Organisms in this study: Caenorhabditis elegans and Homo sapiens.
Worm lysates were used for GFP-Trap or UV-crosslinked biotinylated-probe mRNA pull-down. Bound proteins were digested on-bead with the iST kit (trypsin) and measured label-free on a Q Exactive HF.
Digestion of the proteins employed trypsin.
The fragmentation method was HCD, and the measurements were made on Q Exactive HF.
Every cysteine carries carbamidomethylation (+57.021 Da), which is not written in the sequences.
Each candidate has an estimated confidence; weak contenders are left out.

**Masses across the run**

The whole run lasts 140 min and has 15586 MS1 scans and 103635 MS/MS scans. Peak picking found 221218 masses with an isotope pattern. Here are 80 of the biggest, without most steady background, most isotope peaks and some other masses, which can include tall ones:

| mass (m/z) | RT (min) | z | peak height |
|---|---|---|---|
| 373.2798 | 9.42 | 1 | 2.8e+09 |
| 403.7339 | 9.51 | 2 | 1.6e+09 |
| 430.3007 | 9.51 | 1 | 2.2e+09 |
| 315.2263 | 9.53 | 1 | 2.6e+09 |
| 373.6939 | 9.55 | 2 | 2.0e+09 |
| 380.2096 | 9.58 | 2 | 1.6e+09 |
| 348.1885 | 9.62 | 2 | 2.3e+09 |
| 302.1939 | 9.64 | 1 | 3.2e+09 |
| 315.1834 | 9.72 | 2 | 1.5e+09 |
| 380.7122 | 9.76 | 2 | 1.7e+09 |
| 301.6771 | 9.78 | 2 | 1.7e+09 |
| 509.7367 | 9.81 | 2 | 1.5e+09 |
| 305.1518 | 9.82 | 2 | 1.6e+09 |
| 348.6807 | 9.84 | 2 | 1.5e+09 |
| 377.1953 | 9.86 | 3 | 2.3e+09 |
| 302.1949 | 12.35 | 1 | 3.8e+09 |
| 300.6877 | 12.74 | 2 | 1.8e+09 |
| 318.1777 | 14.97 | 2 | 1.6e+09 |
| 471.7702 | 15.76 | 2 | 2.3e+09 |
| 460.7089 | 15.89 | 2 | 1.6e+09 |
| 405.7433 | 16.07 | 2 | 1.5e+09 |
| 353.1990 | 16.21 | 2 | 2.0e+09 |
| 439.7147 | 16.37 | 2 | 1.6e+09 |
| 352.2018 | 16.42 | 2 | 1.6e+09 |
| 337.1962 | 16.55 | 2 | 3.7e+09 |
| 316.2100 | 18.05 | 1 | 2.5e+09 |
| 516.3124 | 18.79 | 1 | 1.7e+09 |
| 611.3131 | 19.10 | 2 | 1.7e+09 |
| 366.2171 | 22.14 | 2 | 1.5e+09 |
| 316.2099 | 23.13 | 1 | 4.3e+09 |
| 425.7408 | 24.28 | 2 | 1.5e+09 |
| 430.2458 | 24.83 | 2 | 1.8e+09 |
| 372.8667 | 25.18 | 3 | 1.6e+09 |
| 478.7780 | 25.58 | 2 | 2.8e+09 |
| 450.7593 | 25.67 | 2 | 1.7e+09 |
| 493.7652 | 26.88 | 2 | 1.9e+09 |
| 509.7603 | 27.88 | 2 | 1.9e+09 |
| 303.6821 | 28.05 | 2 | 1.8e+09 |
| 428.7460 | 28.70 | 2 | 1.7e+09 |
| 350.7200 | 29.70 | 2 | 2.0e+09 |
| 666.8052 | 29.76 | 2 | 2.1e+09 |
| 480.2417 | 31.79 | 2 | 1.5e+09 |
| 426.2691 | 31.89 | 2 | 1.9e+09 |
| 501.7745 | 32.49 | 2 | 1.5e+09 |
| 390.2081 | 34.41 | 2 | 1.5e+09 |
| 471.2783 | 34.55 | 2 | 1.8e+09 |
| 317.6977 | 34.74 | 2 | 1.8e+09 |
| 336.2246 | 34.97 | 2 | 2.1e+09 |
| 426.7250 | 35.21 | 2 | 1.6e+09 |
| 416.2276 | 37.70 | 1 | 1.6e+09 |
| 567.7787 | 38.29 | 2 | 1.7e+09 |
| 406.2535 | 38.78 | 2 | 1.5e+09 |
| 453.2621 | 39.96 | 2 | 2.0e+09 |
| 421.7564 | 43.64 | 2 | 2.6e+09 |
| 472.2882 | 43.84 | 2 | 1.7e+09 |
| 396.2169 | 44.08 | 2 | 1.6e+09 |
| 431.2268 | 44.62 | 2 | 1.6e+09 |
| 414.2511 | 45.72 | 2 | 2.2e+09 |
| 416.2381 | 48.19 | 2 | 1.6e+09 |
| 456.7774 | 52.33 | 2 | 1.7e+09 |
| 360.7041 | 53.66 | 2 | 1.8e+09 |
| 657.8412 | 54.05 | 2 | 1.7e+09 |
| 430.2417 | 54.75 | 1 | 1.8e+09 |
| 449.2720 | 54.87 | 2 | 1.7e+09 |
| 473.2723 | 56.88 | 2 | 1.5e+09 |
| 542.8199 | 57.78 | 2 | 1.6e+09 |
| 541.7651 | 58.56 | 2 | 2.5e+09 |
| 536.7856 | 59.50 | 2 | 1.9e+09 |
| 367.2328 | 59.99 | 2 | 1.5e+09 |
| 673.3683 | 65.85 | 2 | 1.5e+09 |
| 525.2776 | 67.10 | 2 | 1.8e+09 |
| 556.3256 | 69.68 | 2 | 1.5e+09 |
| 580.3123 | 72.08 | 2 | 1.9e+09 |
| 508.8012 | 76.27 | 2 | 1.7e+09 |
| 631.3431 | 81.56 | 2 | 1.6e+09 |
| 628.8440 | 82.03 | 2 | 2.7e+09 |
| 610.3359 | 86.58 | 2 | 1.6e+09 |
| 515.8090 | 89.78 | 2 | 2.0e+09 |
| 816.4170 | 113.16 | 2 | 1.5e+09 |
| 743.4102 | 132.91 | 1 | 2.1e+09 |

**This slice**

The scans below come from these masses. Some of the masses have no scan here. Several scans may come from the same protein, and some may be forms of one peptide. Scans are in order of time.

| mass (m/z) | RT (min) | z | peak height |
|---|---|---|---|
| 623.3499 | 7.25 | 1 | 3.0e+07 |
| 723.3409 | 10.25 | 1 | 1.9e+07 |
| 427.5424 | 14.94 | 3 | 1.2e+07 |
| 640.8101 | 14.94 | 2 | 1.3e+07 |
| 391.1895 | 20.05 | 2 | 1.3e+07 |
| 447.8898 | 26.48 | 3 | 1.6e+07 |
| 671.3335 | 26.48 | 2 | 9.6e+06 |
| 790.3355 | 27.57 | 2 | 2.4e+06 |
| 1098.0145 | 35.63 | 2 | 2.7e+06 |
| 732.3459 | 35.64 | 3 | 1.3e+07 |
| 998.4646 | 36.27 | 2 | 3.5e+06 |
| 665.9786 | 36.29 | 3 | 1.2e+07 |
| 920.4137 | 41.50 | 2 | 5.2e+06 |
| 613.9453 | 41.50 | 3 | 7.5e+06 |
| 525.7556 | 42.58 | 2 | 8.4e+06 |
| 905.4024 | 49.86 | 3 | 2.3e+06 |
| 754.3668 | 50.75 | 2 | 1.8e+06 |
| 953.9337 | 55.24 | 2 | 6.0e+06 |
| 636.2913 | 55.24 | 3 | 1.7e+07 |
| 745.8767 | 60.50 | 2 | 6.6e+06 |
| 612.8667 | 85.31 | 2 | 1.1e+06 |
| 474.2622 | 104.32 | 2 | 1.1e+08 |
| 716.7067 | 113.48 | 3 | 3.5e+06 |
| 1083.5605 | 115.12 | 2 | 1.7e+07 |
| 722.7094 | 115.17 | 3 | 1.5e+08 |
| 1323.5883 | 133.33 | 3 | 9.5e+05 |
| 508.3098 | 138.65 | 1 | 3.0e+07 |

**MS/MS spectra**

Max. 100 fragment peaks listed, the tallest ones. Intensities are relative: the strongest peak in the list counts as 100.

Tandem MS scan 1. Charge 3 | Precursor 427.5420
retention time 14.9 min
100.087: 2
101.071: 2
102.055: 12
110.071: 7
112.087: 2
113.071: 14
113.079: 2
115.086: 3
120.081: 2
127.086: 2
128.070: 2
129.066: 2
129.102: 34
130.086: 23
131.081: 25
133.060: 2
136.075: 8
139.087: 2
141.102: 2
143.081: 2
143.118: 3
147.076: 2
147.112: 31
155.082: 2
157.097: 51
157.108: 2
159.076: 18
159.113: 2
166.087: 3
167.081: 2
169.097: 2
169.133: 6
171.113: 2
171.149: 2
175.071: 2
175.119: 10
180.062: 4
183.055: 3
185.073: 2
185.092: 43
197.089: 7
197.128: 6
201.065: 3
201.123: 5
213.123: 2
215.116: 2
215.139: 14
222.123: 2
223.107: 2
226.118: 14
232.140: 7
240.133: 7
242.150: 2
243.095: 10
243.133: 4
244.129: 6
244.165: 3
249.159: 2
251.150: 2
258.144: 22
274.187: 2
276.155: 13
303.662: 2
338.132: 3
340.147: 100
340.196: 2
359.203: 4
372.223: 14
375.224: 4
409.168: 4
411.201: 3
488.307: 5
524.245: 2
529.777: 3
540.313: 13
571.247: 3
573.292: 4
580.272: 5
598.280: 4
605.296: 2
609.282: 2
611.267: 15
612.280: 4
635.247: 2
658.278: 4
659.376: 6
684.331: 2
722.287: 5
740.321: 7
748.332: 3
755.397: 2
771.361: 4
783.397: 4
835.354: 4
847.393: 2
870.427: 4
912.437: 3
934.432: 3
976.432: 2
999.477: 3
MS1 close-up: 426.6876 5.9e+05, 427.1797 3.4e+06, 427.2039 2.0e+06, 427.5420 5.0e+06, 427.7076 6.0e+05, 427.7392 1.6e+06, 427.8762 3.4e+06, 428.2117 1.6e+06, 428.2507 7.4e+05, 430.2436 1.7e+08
Likeliest peptide: ASSM(+15.99)REDLVEK 99%
From: Pericentriolar material 1 protein (PCM1, Q15154, Homo sapiens)
Annotation:
- 147.112: y(1)
- 276.155: y(2)
- 375.224: y(3)
- 488.307: y(4)
- 605.296: y(10)^2
- 159.076: b(2)
- 129.102: y(1)-H2O
- 130.086: y(1)-NH3
- 258.144: y(2)-H2O
- 573.292: y(10)-CH4SO^2
- 131.081: a(2)
- 102.055: immonium E
- 112.087: immonium R-NH3

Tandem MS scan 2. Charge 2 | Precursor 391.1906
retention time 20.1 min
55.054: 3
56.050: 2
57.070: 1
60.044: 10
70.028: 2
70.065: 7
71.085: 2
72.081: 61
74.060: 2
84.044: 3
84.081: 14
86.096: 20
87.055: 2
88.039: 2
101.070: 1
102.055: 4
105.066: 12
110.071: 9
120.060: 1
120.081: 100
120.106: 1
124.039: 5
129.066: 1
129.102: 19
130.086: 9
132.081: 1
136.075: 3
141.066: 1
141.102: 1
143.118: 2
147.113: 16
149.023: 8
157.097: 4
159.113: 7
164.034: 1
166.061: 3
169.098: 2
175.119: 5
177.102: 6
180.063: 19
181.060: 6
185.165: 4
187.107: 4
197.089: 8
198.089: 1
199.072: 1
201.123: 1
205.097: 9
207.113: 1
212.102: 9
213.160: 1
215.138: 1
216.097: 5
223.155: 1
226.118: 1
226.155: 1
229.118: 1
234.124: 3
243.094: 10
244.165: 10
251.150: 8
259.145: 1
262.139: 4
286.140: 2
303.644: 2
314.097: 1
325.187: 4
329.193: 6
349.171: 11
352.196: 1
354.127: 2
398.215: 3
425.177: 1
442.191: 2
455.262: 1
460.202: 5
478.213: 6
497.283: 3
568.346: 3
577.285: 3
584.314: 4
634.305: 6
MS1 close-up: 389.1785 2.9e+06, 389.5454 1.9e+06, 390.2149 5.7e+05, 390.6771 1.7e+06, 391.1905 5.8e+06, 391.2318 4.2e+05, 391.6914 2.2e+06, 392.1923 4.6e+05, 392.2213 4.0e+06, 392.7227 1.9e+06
Likeliest peptide: FGVESDK 99%
From: Pericentriolar material 1 protein (PCM1, Q15154, Homo sapiens)
Annotation:
- 147.113: y(1)
- 262.139: y(2)
- 349.171: y(3)
- 478.213: y(4)
- 577.285: y(5)
- 634.305: y(6)
- 205.097: b(2)
- 129.102: y(1)-H2O
- 130.086: y(1)-NH3
- 460.202: y(4)-H2O
- 177.102: a(2)
- 157.097: int(GV)
- 201.123: int(VE-CO)
- 229.118: int(VE)
- 286.140: int(GVE)
- 60.044: immonium S
- 72.081: immonium V
- 84.044: immonium E-H2O
- 84.081: immonium K-NH3
- 88.039: immonium D
- 102.055: immonium E
- 120.081: immonium F

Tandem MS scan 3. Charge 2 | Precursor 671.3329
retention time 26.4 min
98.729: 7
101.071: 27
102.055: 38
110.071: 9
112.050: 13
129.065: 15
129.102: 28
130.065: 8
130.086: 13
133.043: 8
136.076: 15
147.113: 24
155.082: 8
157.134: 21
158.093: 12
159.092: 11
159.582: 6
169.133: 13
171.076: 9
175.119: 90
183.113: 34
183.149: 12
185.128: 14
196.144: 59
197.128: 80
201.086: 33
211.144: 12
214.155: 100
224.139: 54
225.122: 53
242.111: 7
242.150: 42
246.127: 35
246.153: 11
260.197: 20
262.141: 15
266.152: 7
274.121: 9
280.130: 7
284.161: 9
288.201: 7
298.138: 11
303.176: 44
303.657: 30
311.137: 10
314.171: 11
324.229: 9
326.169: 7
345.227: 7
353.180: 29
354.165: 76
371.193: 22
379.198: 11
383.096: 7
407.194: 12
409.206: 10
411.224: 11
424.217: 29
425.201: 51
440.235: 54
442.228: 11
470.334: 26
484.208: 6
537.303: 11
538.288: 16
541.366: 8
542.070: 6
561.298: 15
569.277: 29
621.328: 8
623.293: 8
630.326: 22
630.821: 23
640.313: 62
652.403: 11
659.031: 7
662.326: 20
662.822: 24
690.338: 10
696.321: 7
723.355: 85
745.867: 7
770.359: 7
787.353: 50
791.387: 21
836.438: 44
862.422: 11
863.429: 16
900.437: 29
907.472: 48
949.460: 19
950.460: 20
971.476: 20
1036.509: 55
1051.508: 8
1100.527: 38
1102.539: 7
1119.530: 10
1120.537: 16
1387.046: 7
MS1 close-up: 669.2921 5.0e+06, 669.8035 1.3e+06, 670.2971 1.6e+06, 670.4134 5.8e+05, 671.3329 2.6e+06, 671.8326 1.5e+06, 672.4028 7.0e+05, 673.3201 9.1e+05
Likeliest peptide: QLEALM(+15.99)AEHQR 99%
From: Pericentriolar material 1 protein (PCM1, Q15154, Homo sapiens)
Annotation:
- 175.119: y(1)
- 303.176: y(2)
- 440.235: y(3)
- 569.277: y(4)
- 640.313: y(5)
- 787.353: y(6)
- 900.437: y(7)
- 971.476: y(8)
- 1100.527: y(9)
- 242.150: b(2)
- 371.193: b(3)
- 442.228: b(4)
- 158.093: y(1)-NH3
- 623.293: y(5)-NH3
- 723.355: y(6)-CH4SO
- 836.438: y(7)-CH4SO
- 907.472: y(8)-CH4SO
- 1036.509: y(9)-CH4SO
- 224.139: b(2)-H2O
- 225.122: b(2)-NH3
- 353.180: b(3)-H2O
- 354.165: b(3)-NH3
- 424.217: b(4)-H2O
- 425.201: b(4)-NH3
- 537.303: b(5)-H2O
- 538.288: b(5)-NH3
- 101.071: a(1)
- 214.155: a(2)
- 662.326: p-H2O^2
- 662.822: p-NH3^2
- 157.134: int(AL-CO)
- 185.128: int(AL)
- 201.086: int(EA)
- 314.171: int(LEA)
- 102.055: immonium E
- 110.071: immonium H

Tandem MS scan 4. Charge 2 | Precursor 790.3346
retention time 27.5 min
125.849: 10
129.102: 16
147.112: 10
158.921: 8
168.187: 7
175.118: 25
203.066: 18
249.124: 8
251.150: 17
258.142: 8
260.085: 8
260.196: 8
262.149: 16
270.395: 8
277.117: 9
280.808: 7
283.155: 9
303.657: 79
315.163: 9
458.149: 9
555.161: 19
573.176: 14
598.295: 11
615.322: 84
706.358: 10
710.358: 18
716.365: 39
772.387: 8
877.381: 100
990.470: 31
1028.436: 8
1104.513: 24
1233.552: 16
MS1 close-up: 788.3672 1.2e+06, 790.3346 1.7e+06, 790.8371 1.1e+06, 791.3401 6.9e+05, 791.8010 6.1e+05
Likeliest peptide: SDGSEN(+0.98)LCTPQQSR 20%; or SDGSENLCTPQQ(+0.98)SR 10%; or SDGSENLCTPQ(+0.98)QSR 5%; or other 65%
Too few site-determining ions to place the modification firmly.
From: Pericentriolar material 1 protein (PCM1, Q15154, Homo sapiens), if the peptide is right
Annotation under the best match:
- 175.118: y(1)
- 262.149: y(2)
- 615.322: y(5)
- 716.365: y(6)
- 1104.513: y(9)
- 1233.552: y(10)
- 203.066: b(2)
- 260.085: b(3)
- 598.295: y(5)-NH3
- 458.149: b(5)-H2O
- 573.176: b(6)-H2O

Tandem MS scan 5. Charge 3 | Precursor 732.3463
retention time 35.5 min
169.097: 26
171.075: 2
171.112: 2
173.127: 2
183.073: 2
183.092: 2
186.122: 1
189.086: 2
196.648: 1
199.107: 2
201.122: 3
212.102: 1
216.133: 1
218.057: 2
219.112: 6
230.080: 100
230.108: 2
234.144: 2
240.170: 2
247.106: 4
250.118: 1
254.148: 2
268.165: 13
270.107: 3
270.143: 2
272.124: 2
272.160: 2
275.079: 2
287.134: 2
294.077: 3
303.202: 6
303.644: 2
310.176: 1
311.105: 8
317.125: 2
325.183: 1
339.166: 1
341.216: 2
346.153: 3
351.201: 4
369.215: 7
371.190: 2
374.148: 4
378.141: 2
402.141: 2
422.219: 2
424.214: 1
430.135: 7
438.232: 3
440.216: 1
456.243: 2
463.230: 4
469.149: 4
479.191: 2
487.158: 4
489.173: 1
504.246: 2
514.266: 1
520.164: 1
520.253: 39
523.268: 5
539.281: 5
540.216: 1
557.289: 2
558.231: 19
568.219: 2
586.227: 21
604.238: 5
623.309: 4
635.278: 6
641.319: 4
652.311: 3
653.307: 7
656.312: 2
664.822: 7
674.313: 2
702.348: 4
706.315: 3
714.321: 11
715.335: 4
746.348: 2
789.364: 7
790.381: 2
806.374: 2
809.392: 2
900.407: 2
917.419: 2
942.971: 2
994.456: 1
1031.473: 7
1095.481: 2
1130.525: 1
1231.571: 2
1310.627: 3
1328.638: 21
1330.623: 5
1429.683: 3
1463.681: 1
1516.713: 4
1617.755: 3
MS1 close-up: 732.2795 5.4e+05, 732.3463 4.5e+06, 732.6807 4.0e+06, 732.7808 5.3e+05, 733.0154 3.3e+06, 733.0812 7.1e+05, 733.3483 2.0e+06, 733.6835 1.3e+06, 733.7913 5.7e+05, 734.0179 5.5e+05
Likeliest peptide: YM(+15.99)PAVTSTPTVNQHETSTSK 99%
From: Pericentriolar material 1 protein (PCM1, Q15154, Homo sapiens)
Annotation:
- 234.144: y(2)
- 422.219: y(4)
- 523.268: y(5)
- 652.311: y(6)
- 789.364: y(7)
- 917.419: y(8)
- 1031.473: y(9)
- 1130.525: y(10)
- 1231.571: y(11)
- 1328.638: y(12)
- 664.822: y(12)^2
- 1429.683: y(13)
- 715.335: y(13)^2
- 1516.713: y(14)
- 1617.755: y(15)
- 809.392: y(15)^2
- 942.971: y(18)^2
- 311.105: b(2)
- 479.191: b(4)
- 216.133: y(2)-H2O
- 635.278: y(6)-NH3
- 900.407: y(8)-NH3
- 1310.627: y(12)-H2O
- 656.312: y(12)-NH3^2
- 247.106: b(2)-CH4SO
- 514.266: b(5)-CH4SO

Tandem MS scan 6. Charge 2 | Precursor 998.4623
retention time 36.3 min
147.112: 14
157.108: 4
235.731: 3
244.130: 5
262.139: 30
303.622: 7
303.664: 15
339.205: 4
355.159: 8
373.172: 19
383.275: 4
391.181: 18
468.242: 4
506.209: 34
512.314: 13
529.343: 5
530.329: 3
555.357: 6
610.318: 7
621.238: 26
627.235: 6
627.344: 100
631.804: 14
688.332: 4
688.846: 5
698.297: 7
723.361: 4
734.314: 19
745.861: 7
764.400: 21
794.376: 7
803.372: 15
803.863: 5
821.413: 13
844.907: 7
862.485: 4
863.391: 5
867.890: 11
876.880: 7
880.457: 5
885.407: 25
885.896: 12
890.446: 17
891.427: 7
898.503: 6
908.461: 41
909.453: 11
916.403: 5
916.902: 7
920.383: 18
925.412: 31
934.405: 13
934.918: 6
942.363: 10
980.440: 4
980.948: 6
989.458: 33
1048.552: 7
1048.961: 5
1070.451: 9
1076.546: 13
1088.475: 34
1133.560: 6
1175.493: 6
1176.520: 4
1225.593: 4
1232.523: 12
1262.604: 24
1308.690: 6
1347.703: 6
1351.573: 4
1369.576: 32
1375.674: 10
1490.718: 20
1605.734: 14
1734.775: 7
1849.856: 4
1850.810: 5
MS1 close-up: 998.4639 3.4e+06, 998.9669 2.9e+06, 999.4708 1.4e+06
Likeliest peptide: RILEDHGSPAGEIDDEDK 99%
From: Pericentriolar material 1 protein (PCM1, Q15154, Homo sapiens)
Annotation:
- 147.112: y(1)
- 262.139: y(2)
- 391.181: y(3)
- 506.209: y(4)
- 621.238: y(5)
- 734.314: y(6)
- 920.383: y(8)
- 1088.475: y(10)
- 1175.493: y(11)
- 1232.523: y(12)
- 1369.576: y(13)
- 383.275: b(3)
- 512.314: b(4)
- 627.344: b(5)
- 764.400: b(6)
- 821.413: b(7)
- 908.461: b(8)
- 1076.546: b(10)
- 1133.560: b(11)
- 1262.604: b(12)
- 631.804: b(12)^2
- 1375.674: b(13)
- 1490.718: b(14)
- 745.861: b(14)^2
- 1605.734: b(15)
- 803.372: b(15)^2
- 1734.775: b(16)
- 867.890: b(16)^2
- 925.412: b(17)^2
- 244.130: y(2)-H2O
- 373.172: y(3)-H2O
- 1070.451: y(10)-H2O
- 1351.573: y(13)-H2O
- 610.318: b(5)-NH3
- 890.446: b(8)-H2O
- 891.427: b(8)-NH3
- 794.376: b(15)-H2O^2
- 916.403: b(17)-H2O^2
- 916.902: b(17)-NH3^2
- 880.457: a(8)
- 1048.552: a(10)
- 989.458: p-H2O^2
- 355.159: int(PAGE)
- 468.242: int(PAGEI)

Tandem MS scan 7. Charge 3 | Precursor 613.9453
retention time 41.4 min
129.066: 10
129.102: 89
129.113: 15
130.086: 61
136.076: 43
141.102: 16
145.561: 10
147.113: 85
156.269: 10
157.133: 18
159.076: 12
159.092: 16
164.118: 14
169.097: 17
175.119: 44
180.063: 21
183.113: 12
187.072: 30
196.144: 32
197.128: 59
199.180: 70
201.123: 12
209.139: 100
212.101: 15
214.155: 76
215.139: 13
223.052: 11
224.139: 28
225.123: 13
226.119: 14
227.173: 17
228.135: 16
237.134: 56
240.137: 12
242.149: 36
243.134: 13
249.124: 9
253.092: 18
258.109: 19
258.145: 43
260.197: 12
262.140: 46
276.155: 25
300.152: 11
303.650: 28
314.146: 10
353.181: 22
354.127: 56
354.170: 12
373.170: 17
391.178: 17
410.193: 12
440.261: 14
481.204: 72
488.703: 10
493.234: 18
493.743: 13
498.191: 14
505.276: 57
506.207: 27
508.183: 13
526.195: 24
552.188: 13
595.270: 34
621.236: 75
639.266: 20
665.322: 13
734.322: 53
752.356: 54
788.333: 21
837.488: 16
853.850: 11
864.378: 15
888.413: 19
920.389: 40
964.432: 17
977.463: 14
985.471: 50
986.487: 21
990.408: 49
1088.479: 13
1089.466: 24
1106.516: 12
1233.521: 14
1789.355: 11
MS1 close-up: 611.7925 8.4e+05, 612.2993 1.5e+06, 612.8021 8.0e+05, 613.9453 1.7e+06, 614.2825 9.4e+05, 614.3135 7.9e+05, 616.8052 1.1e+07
Compared with scan 6, the neutral mass is about 156.10 Da lighter. The peaks in common include that scan's y(1), y(2), y(3), y(4), y(5), y(6), y(8) and y(10). Moved by the same mass: that scan's b(3) to 227.173 (b(2) here), b(7) to 665.322 (b(6) here), b(8) to 752.356 (b(7) here), b(11) to 977.463 (b(10) here), b(12) to 1106.516 (b(11) here).
Likeliest peptide: ILEDHGSPAGEIDDEDK 99%
From: Pericentriolar material 1 protein (PCM1, Q15154, Homo sapiens)
Annotation:
- 147.113: y(1)
- 262.140: y(2)
- 391.178: y(3)
- 506.207: y(4)
- 621.236: y(5)
- 734.322: y(6)
- 920.389: y(8)
- 1088.479: y(10)
- 227.173: b(2)
- 665.322: b(6)
- 752.356: b(7)
- 977.463: b(10)
- 1106.516: b(11)
- 129.102: y(1)-H2O
- 130.086: y(1)-NH3
- 373.170: y(3)-H2O
- 199.180: a(2)
- 226.119: int(PAG)
- 258.109: int(AGE)

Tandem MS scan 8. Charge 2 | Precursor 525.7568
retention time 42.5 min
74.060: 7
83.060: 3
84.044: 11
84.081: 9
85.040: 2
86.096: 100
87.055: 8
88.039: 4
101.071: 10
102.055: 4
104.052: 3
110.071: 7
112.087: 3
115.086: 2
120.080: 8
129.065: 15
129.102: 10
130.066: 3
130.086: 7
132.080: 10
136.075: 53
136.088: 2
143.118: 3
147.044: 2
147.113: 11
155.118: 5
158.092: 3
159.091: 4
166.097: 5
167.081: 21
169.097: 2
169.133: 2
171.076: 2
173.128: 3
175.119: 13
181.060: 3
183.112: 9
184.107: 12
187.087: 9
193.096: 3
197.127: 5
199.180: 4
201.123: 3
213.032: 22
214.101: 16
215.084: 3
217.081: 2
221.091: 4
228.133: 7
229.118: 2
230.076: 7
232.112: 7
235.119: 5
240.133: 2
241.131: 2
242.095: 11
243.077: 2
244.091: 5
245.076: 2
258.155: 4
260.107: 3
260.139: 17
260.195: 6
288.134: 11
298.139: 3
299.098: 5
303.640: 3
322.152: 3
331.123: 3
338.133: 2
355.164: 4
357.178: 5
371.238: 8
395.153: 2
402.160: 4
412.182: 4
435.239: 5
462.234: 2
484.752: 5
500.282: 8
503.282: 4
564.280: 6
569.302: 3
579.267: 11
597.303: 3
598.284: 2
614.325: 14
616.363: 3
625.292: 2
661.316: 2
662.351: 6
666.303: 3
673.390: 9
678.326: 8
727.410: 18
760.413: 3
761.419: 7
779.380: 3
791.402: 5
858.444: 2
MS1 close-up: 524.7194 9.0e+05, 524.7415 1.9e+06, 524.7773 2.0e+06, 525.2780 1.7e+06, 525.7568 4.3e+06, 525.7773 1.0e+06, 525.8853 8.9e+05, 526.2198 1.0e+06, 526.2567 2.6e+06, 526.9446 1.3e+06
Likeliest peptide: QMLNELM(+15.99)R 99%
From: Pericentriolar material 1 protein (PCM1, Q15154, Homo sapiens)
Annotation:
- 175.119: y(1)
- 322.152: y(2)
- 435.239: y(3)
- 564.280: y(4)
- 678.326: y(5)
- 791.402: y(6)
- 260.107: b(2)
- 158.092: y(1)-NH3
- 258.155: y(2)-CH4SO
- 371.238: y(3)-CH4SO
- 500.282: y(4)-CH4SO
- 614.325: y(5)-CH4SO
- 727.410: y(6)-CH4SO
- 858.444: y(7)-CH4SO
- 242.095: b(2)-H2O
- 243.077: b(2)-NH3
- 101.071: a(1)
- 232.112: a(2)
- 357.178: int(LNE)
- 84.044: immonium E-H2O
- 86.096: immonium L/I
- 87.055: immonium N
- 102.055: immonium E
- 104.052: immonium M
- 112.087: immonium R-NH3

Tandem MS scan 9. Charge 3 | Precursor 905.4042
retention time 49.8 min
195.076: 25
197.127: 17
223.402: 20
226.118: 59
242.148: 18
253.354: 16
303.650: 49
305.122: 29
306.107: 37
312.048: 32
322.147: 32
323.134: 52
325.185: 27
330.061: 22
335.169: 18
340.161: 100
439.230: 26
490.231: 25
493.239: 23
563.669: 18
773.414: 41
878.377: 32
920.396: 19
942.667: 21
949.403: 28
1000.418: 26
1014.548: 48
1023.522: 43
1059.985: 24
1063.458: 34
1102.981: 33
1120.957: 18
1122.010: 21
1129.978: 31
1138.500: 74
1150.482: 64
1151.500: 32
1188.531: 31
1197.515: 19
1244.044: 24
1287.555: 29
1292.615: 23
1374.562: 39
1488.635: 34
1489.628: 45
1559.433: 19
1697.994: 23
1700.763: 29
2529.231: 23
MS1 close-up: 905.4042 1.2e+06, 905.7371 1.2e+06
Likeliest peptide: NPQVASTWNEVNSHSNAQ(+0.98)CVSNNR 80%; or NPQVASTWNEVNSHSNAQCVSNN(+0.98)R 5%; or other 15%
Too few site-determining ions to place the modification firmly.
From: Pericentriolar material 1 protein (PCM1, Q15154, Homo sapiens)
Annotation under the best match:
- 490.231: y(4)
- 878.377: y(7)
- 949.403: y(8)
- 1063.458: y(9)
- 1150.482: y(10)
- 1287.555: y(11)
- 1374.562: y(12)
- 1488.635: y(13)
- 1102.981: y(19)^2
- 1138.500: y(20)^2
- 340.161: b(3)
- 439.230: b(4)
- 1000.418: y(17)-NH3^2
- 1129.978: y(20)-NH3^2
- 195.076: b(2)-NH3
- 322.147: b(3)-H2O
- 323.134: b(3)-NH3
- 493.239: b(5)-NH3
- 226.118: int(PQ)
- 325.185: int(PQV)
- 1489.628: y(13) iso1

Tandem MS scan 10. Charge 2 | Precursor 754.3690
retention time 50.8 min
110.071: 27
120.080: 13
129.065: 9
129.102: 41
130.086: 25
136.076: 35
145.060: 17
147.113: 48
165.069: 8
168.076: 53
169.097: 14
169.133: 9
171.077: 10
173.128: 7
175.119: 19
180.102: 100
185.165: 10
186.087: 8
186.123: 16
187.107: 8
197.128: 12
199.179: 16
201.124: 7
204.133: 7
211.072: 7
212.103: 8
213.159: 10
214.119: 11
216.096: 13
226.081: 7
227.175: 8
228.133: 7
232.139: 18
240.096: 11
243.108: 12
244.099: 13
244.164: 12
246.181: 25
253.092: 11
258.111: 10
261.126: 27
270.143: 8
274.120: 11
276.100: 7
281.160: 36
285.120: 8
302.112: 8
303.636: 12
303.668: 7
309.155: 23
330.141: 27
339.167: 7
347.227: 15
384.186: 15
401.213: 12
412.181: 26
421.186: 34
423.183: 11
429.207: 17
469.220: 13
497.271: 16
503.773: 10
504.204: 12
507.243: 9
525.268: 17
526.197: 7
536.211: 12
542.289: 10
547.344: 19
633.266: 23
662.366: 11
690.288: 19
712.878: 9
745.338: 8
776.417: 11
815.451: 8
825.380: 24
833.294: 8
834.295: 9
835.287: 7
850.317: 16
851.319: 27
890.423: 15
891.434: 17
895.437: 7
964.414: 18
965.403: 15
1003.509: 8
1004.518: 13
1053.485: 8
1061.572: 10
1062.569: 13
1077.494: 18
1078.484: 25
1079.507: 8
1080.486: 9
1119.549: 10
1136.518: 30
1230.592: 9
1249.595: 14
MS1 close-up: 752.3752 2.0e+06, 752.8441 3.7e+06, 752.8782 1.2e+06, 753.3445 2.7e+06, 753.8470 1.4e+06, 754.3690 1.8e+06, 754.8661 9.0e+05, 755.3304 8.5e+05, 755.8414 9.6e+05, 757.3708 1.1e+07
Likeliest peptide: LM(+15.99)QDLDNN(+0.98)SITVK 90%; or LM(+15.99)QDLDN(+0.98)NSITVK 5%
Too few site-determining ions to place the modification firmly.
From: Pericentriolar material 1 protein (PCM1, Q15154, Homo sapiens)
Annotation under the best match:
- 147.113: y(1)
- 246.181: y(2)
- 347.227: y(3)
- 547.344: y(5)
- 662.366: y(6)
- 776.417: y(7)
- 891.434: y(8)
- 1004.518: y(9)
- 1119.549: y(10)
- 261.126: b(2)
- 504.204: b(4)
- 129.102: y(1)-H2O
- 130.086: y(1)-NH3
- 1230.592: y(11)-NH3
- 197.128: b(2)-CH4SO

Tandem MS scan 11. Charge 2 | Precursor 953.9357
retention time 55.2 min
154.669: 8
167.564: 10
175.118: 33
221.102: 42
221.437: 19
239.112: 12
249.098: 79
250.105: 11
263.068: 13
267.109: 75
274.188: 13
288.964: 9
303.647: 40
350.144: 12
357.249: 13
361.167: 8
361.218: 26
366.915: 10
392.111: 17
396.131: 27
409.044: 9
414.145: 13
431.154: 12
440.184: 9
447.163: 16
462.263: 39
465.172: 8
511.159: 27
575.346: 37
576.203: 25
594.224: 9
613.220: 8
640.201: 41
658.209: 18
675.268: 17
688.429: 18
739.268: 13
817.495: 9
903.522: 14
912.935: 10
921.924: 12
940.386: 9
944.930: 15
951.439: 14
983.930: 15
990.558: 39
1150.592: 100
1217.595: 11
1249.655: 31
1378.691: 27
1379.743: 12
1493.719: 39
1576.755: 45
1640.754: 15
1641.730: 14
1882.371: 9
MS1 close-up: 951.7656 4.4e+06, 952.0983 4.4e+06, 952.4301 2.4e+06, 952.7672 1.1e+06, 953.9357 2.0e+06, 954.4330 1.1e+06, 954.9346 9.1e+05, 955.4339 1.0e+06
Likeliest peptide: EHM(+15.99)DEVCSSQLLTSVR 99%
From: Pericentriolar material 1 protein (PCM1, Q15154, Homo sapiens)
Annotation:
- 175.118: y(1)
- 274.188: y(2)
- 361.218: y(3)
- 462.263: y(4)
- 575.346: y(5)
- 688.429: y(6)
- 903.522: y(8)
- 990.558: y(9)
- 1150.592: y(10)
- 1249.655: y(11)
- 1378.691: y(12)
- 1493.719: y(13)
- 1640.754: y(14)
- 267.109: b(2)
- 414.145: b(3)
- 658.209: b(5)
- 1576.755: y(14)-CH4SO
- 249.098: b(2)-H2O
- 350.144: b(3)-CH4SO
- 396.131: b(3)-H2O
- 465.172: b(4)-CH4SO
- 511.159: b(4)-H2O
- 640.201: b(5)-H2O
- 739.268: b(6)-H2O
- 239.112: a(2)
- 944.930: p-H2O^2
- 263.068: int(M(+15.99)D)
- 392.111: int(M(+15.99)DE)

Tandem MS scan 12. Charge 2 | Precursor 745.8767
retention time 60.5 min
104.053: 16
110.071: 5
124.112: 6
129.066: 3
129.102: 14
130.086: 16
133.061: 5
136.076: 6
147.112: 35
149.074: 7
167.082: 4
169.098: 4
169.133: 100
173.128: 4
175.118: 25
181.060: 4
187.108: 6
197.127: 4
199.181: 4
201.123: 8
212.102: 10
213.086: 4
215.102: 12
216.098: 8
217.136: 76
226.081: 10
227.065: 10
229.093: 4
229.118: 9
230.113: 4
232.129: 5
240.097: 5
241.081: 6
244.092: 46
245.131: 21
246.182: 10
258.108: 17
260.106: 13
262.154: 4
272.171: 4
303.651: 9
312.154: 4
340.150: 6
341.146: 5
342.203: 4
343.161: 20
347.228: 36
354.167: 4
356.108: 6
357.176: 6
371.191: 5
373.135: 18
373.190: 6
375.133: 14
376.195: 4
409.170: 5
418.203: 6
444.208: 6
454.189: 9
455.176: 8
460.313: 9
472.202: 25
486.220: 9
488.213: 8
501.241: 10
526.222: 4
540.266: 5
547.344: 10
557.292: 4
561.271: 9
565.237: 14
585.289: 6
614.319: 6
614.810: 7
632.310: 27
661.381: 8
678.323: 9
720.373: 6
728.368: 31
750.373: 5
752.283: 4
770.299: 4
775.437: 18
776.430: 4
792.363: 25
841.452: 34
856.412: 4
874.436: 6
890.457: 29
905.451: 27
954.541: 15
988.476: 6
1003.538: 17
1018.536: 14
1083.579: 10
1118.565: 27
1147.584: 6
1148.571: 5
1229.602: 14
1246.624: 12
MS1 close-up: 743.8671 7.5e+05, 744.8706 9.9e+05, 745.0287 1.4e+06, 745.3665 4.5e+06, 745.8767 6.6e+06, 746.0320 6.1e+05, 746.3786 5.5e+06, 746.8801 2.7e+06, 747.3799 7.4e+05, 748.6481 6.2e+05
Relative to scan 10, the neutral mass is about 16.98 Da lighter. Shared peaks include that scan's y(1), y(2), y(3) and y(5).
Likeliest peptide: LMQDLDNNSITVK 99%
From: Pericentriolar material 1 protein (PCM1, Q15154, Homo sapiens)
Annotation:
- 147.112: y(1)
- 246.182: y(2)
- 347.228: y(3)
- 460.313: y(4)
- 547.344: y(5)
- 661.381: y(6)
- 775.437: y(7)
- 890.457: y(8)
- 1003.538: y(9)
- 1118.565: y(10)
- 1246.624: y(11)
- 245.131: b(2)
- 373.190: b(3)
- 488.213: b(4)
- 129.102: y(1)-H2O
- 130.086: y(1)-NH3
- 1229.602: y(11)-NH3
- 614.810: y(11)-H2O^2
- 217.136: a(2)
- 343.161: int(LDN)
- 357.176: int(QDL)
- 375.133: int(MQD)
- 472.202: int(QDLD)
- 104.053: immonium M

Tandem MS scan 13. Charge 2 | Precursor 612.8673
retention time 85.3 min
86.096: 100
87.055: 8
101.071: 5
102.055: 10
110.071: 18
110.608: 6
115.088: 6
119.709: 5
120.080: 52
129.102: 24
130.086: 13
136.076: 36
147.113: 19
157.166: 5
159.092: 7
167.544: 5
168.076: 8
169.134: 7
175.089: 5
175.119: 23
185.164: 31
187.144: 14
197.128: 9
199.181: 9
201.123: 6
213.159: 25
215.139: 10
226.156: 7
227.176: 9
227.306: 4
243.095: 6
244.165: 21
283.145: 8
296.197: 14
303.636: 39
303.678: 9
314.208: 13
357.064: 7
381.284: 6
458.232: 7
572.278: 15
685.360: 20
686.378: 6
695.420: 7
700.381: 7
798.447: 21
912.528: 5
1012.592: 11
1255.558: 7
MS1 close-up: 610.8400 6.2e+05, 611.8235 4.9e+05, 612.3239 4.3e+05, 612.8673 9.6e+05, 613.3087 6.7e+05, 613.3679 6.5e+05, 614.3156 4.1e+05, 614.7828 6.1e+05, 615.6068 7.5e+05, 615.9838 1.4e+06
Likeliest peptide: VLTILINPADR 99%
From: Bifunctional heparan sulfate N-deacetylase/N-sulfotransferase 1 (NDST1, P52848, Homo sapiens)
Annotation:
- 175.119: y(1)
- 458.232: y(4)
- 572.278: y(5)
- 685.360: y(6)
- 798.447: y(7)
- 213.159: b(2)
- 314.208: b(3)
- 296.197: b(3)-H2O
- 185.164: a(2)
- 86.096: immonium L/I
- 87.055: immonium N

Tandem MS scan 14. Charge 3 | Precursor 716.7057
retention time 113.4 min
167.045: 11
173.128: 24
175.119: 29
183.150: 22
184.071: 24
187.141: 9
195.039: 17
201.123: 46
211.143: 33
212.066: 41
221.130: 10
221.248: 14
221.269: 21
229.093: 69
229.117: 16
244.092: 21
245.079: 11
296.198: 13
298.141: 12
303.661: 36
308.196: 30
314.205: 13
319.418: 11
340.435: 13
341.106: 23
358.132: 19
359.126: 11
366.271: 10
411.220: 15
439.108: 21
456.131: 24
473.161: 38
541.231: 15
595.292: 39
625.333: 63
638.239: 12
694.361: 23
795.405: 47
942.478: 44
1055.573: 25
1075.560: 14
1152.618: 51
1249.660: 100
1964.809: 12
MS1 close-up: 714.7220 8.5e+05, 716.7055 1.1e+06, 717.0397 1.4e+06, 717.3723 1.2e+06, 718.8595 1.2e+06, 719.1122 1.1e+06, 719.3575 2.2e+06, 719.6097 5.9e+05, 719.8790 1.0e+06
Likeliest peptide: NNEDISIIPPLFTVSVD(-18.01)HR 70%; or NNEDISIIPPLFTVS(-18.01)VDHR 15%
Too few site-determining ions to place the modification firmly.
From: Translocon-associated protein subunit delta (SSR4, P51571, Homo sapiens)
Annotation under the best match:
- 175.119: y(1)
- 595.292: y(5)
- 694.361: y(6)
- 795.405: y(7)
- 942.478: y(8)
- 1055.573: y(9)
- 1152.618: y(10)
- 1249.660: y(11)
- 625.333: y(11)^2
- 229.093: b(2)
- 358.132: b(3)
- 473.161: b(4)
- 212.066: b(2)-NH3
- 341.106: b(3)-NH3
- 456.131: b(4)-NH3
- 1075.560: b(10)-H2O
- 173.128: int(IS-CO)
- 183.150: int(IP-CO)
- 201.123: int(IS)
- 211.143: int(IP)
- 229.117: int(DI)
- 244.092: int(NE)
- 296.198: int(ISI-H2O)
- 308.196: int(IPP)
- 314.205: int(ISI)

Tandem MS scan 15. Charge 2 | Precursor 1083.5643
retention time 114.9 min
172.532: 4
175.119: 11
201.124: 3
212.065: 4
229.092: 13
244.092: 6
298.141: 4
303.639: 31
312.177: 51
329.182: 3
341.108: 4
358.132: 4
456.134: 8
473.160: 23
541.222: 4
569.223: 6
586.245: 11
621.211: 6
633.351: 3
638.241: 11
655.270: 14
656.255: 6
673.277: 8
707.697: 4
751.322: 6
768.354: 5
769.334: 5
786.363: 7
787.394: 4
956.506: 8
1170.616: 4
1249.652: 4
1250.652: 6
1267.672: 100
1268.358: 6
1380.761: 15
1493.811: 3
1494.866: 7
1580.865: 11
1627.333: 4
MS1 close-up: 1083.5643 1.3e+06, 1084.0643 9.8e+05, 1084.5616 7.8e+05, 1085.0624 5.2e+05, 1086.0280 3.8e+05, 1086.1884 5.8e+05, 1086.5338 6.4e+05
Likeliest peptide: NNEDISIIPPLFTVSVDHR 99%
From: Translocon-associated protein subunit delta (SSR4, P51571, Homo sapiens)
Annotation:
- 175.119: y(1)
- 312.177: y(2)
- 1170.616: y(10)
- 1267.672: y(11)
- 1380.761: y(12)
- 1580.865: y(14)
- 229.092: b(2)
- 358.132: b(3)
- 473.160: b(4)
- 586.245: b(5)
- 673.277: b(6)
- 786.363: b(7)
- 1249.652: y(11)-H2O
- 1250.652: y(11)-NH3
- 212.065: b(2)-NH3
- 341.108: b(3)-NH3
- 456.134: b(4)-NH3
- 569.223: b(5)-NH3
- 655.270: b(6)-H2O
- 656.255: b(6)-NH3
- 768.354: b(7)-H2O
- 769.334: b(7)-NH3
- 201.124: int(IS)
- 244.092: int(NE)

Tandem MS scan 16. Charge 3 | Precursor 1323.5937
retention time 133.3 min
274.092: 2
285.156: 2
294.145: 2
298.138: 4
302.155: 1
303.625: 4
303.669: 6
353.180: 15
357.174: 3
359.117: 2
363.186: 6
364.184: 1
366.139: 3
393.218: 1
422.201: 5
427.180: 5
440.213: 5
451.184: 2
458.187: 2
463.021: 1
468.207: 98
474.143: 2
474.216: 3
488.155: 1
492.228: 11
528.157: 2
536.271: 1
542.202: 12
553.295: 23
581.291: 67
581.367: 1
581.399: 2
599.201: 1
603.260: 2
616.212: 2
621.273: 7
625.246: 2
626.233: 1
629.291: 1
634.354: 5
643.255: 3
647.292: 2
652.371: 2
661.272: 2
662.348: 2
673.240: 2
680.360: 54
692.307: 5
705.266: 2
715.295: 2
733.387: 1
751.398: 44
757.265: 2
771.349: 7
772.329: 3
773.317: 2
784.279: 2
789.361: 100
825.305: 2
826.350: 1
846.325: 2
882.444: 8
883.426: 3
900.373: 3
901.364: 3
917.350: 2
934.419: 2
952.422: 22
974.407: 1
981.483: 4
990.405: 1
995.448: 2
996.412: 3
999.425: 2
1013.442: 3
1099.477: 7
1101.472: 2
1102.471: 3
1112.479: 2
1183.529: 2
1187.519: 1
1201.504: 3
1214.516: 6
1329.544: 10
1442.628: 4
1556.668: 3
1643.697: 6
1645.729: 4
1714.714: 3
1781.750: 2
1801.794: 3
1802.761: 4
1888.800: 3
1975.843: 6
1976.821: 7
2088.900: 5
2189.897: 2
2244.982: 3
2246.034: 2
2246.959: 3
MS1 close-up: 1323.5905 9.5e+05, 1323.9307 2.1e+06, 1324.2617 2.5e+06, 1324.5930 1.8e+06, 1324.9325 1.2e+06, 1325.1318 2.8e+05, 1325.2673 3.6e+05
Likeliest peptide: (-17.03)-QLQDLVAM(+15.99)VQDDDAAQGVISASASNLDDFYPAEEDTK 99%
From: Pericentriolar material 1 protein (PCM1, Q15154, Homo sapiens)
Annotation:
- 363.186: y(3)
- 492.228: y(4)
- 621.273: y(5)
- 692.307: y(6)
- 789.361: y(7)
- 952.422: y(8)
- 1214.516: y(10)
- 1329.544: y(11)
- 1442.628: y(12)
- 1556.668: y(13)
- 1643.697: y(14)
- 353.180: b(3)
- 468.207: b(4)
- 581.291: b(5)
- 680.360: b(6)
- 751.398: b(7)
- 474.216: y(4)-H2O
- 603.260: y(5)-H2O
- 771.349: y(7)-H2O
- 772.329: y(7)-NH3
- 934.419: y(8)-H2O
- 451.184: b(4)-NH3
- 662.348: b(6)-H2O
- 733.387: b(7)-H2O
- 440.213: a(4)
- 553.295: a(5)
- 285.156: int(QGV)
- 298.138: int(PAE)
- 357.174: int(LQD)
- 359.117: int(QDD)
- 427.180: int(PAEE)
- 458.187: int(VQDD)
- 474.143: int(QDDD)
- 643.255: int(PAEEDT)

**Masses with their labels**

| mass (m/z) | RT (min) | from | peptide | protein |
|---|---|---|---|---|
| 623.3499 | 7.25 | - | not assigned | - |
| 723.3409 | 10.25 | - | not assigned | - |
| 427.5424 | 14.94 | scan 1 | ASSM(+15.99)REDLVEK | PCM1 |
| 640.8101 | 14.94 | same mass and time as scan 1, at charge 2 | ASSM(+15.99)REDLVEK | PCM1 |
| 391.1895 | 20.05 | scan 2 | FGVESDK | PCM1 |
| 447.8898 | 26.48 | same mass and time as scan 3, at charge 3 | QLEALM(+15.99)AEHQR | PCM1 |
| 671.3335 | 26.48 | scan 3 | QLEALM(+15.99)AEHQR | PCM1 |
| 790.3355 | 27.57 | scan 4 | SDGSEN(+0.98)LCTPQQSR (only a guess) | PCM1, if the peptide is right |
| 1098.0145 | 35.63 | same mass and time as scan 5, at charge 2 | YM(+15.99)PAVTSTPTVNQHETSTSK | PCM1 |
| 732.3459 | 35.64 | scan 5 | YM(+15.99)PAVTSTPTVNQHETSTSK | PCM1 |
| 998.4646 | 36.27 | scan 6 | RILEDHGSPAGEIDDEDK | PCM1 |
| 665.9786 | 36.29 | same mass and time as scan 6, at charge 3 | RILEDHGSPAGEIDDEDK | PCM1 |
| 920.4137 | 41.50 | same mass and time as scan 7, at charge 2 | ILEDHGSPAGEIDDEDK | PCM1 |
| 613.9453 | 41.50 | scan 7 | ILEDHGSPAGEIDDEDK | PCM1 |
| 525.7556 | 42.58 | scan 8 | QMLNELM(+15.99)R | PCM1 |
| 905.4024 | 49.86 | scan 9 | NPQVASTWNEVNSHSNAQ(+0.98)CVSNNR (site uncertain) | PCM1 |
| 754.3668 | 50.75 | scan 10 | LM(+15.99)QDLDNN(+0.98)SITVK (site uncertain) | PCM1 |
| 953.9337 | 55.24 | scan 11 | EHM(+15.99)DEVCSSQLLTSVR | PCM1 |
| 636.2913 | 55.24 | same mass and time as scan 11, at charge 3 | EHM(+15.99)DEVCSSQLLTSVR | PCM1 |
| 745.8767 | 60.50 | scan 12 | LMQDLDNNSITVK | PCM1 |
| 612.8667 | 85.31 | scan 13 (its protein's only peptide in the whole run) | VLTILINPADR | NDST1 (rests on one peptide) |
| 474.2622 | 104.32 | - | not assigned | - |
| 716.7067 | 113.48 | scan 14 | NNEDISIIPPLFTVSVD(-18.01)HR (site uncertain) | SSR4 |
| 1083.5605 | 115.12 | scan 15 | NNEDISIIPPLFTVSVDHR | SSR4 |
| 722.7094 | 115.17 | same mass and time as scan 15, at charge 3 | NNEDISIIPPLFTVSVDHR | SSR4 |
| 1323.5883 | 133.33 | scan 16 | (-17.03)-QLQDLVAM(+15.99)VQDDDAAQGVISASASNLDDFYPAEEDTK | PCM1 |
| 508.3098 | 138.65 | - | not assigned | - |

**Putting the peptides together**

- Scans 1, 2, 3, 5, 6, 7, 8, 9, 10, 11, 12 and 16: 11 peptides of Pericentriolar material 1 protein (PCM1, Q15154, Homo sapiens). These scans cover residues 52-58, 219-229, 550-573, 671-707, 788-807, 842-852, 1077-1084, 1610-1625, 1689-1701 and 1723-1740 of its 2024 residues. Scan 4 may belong here too.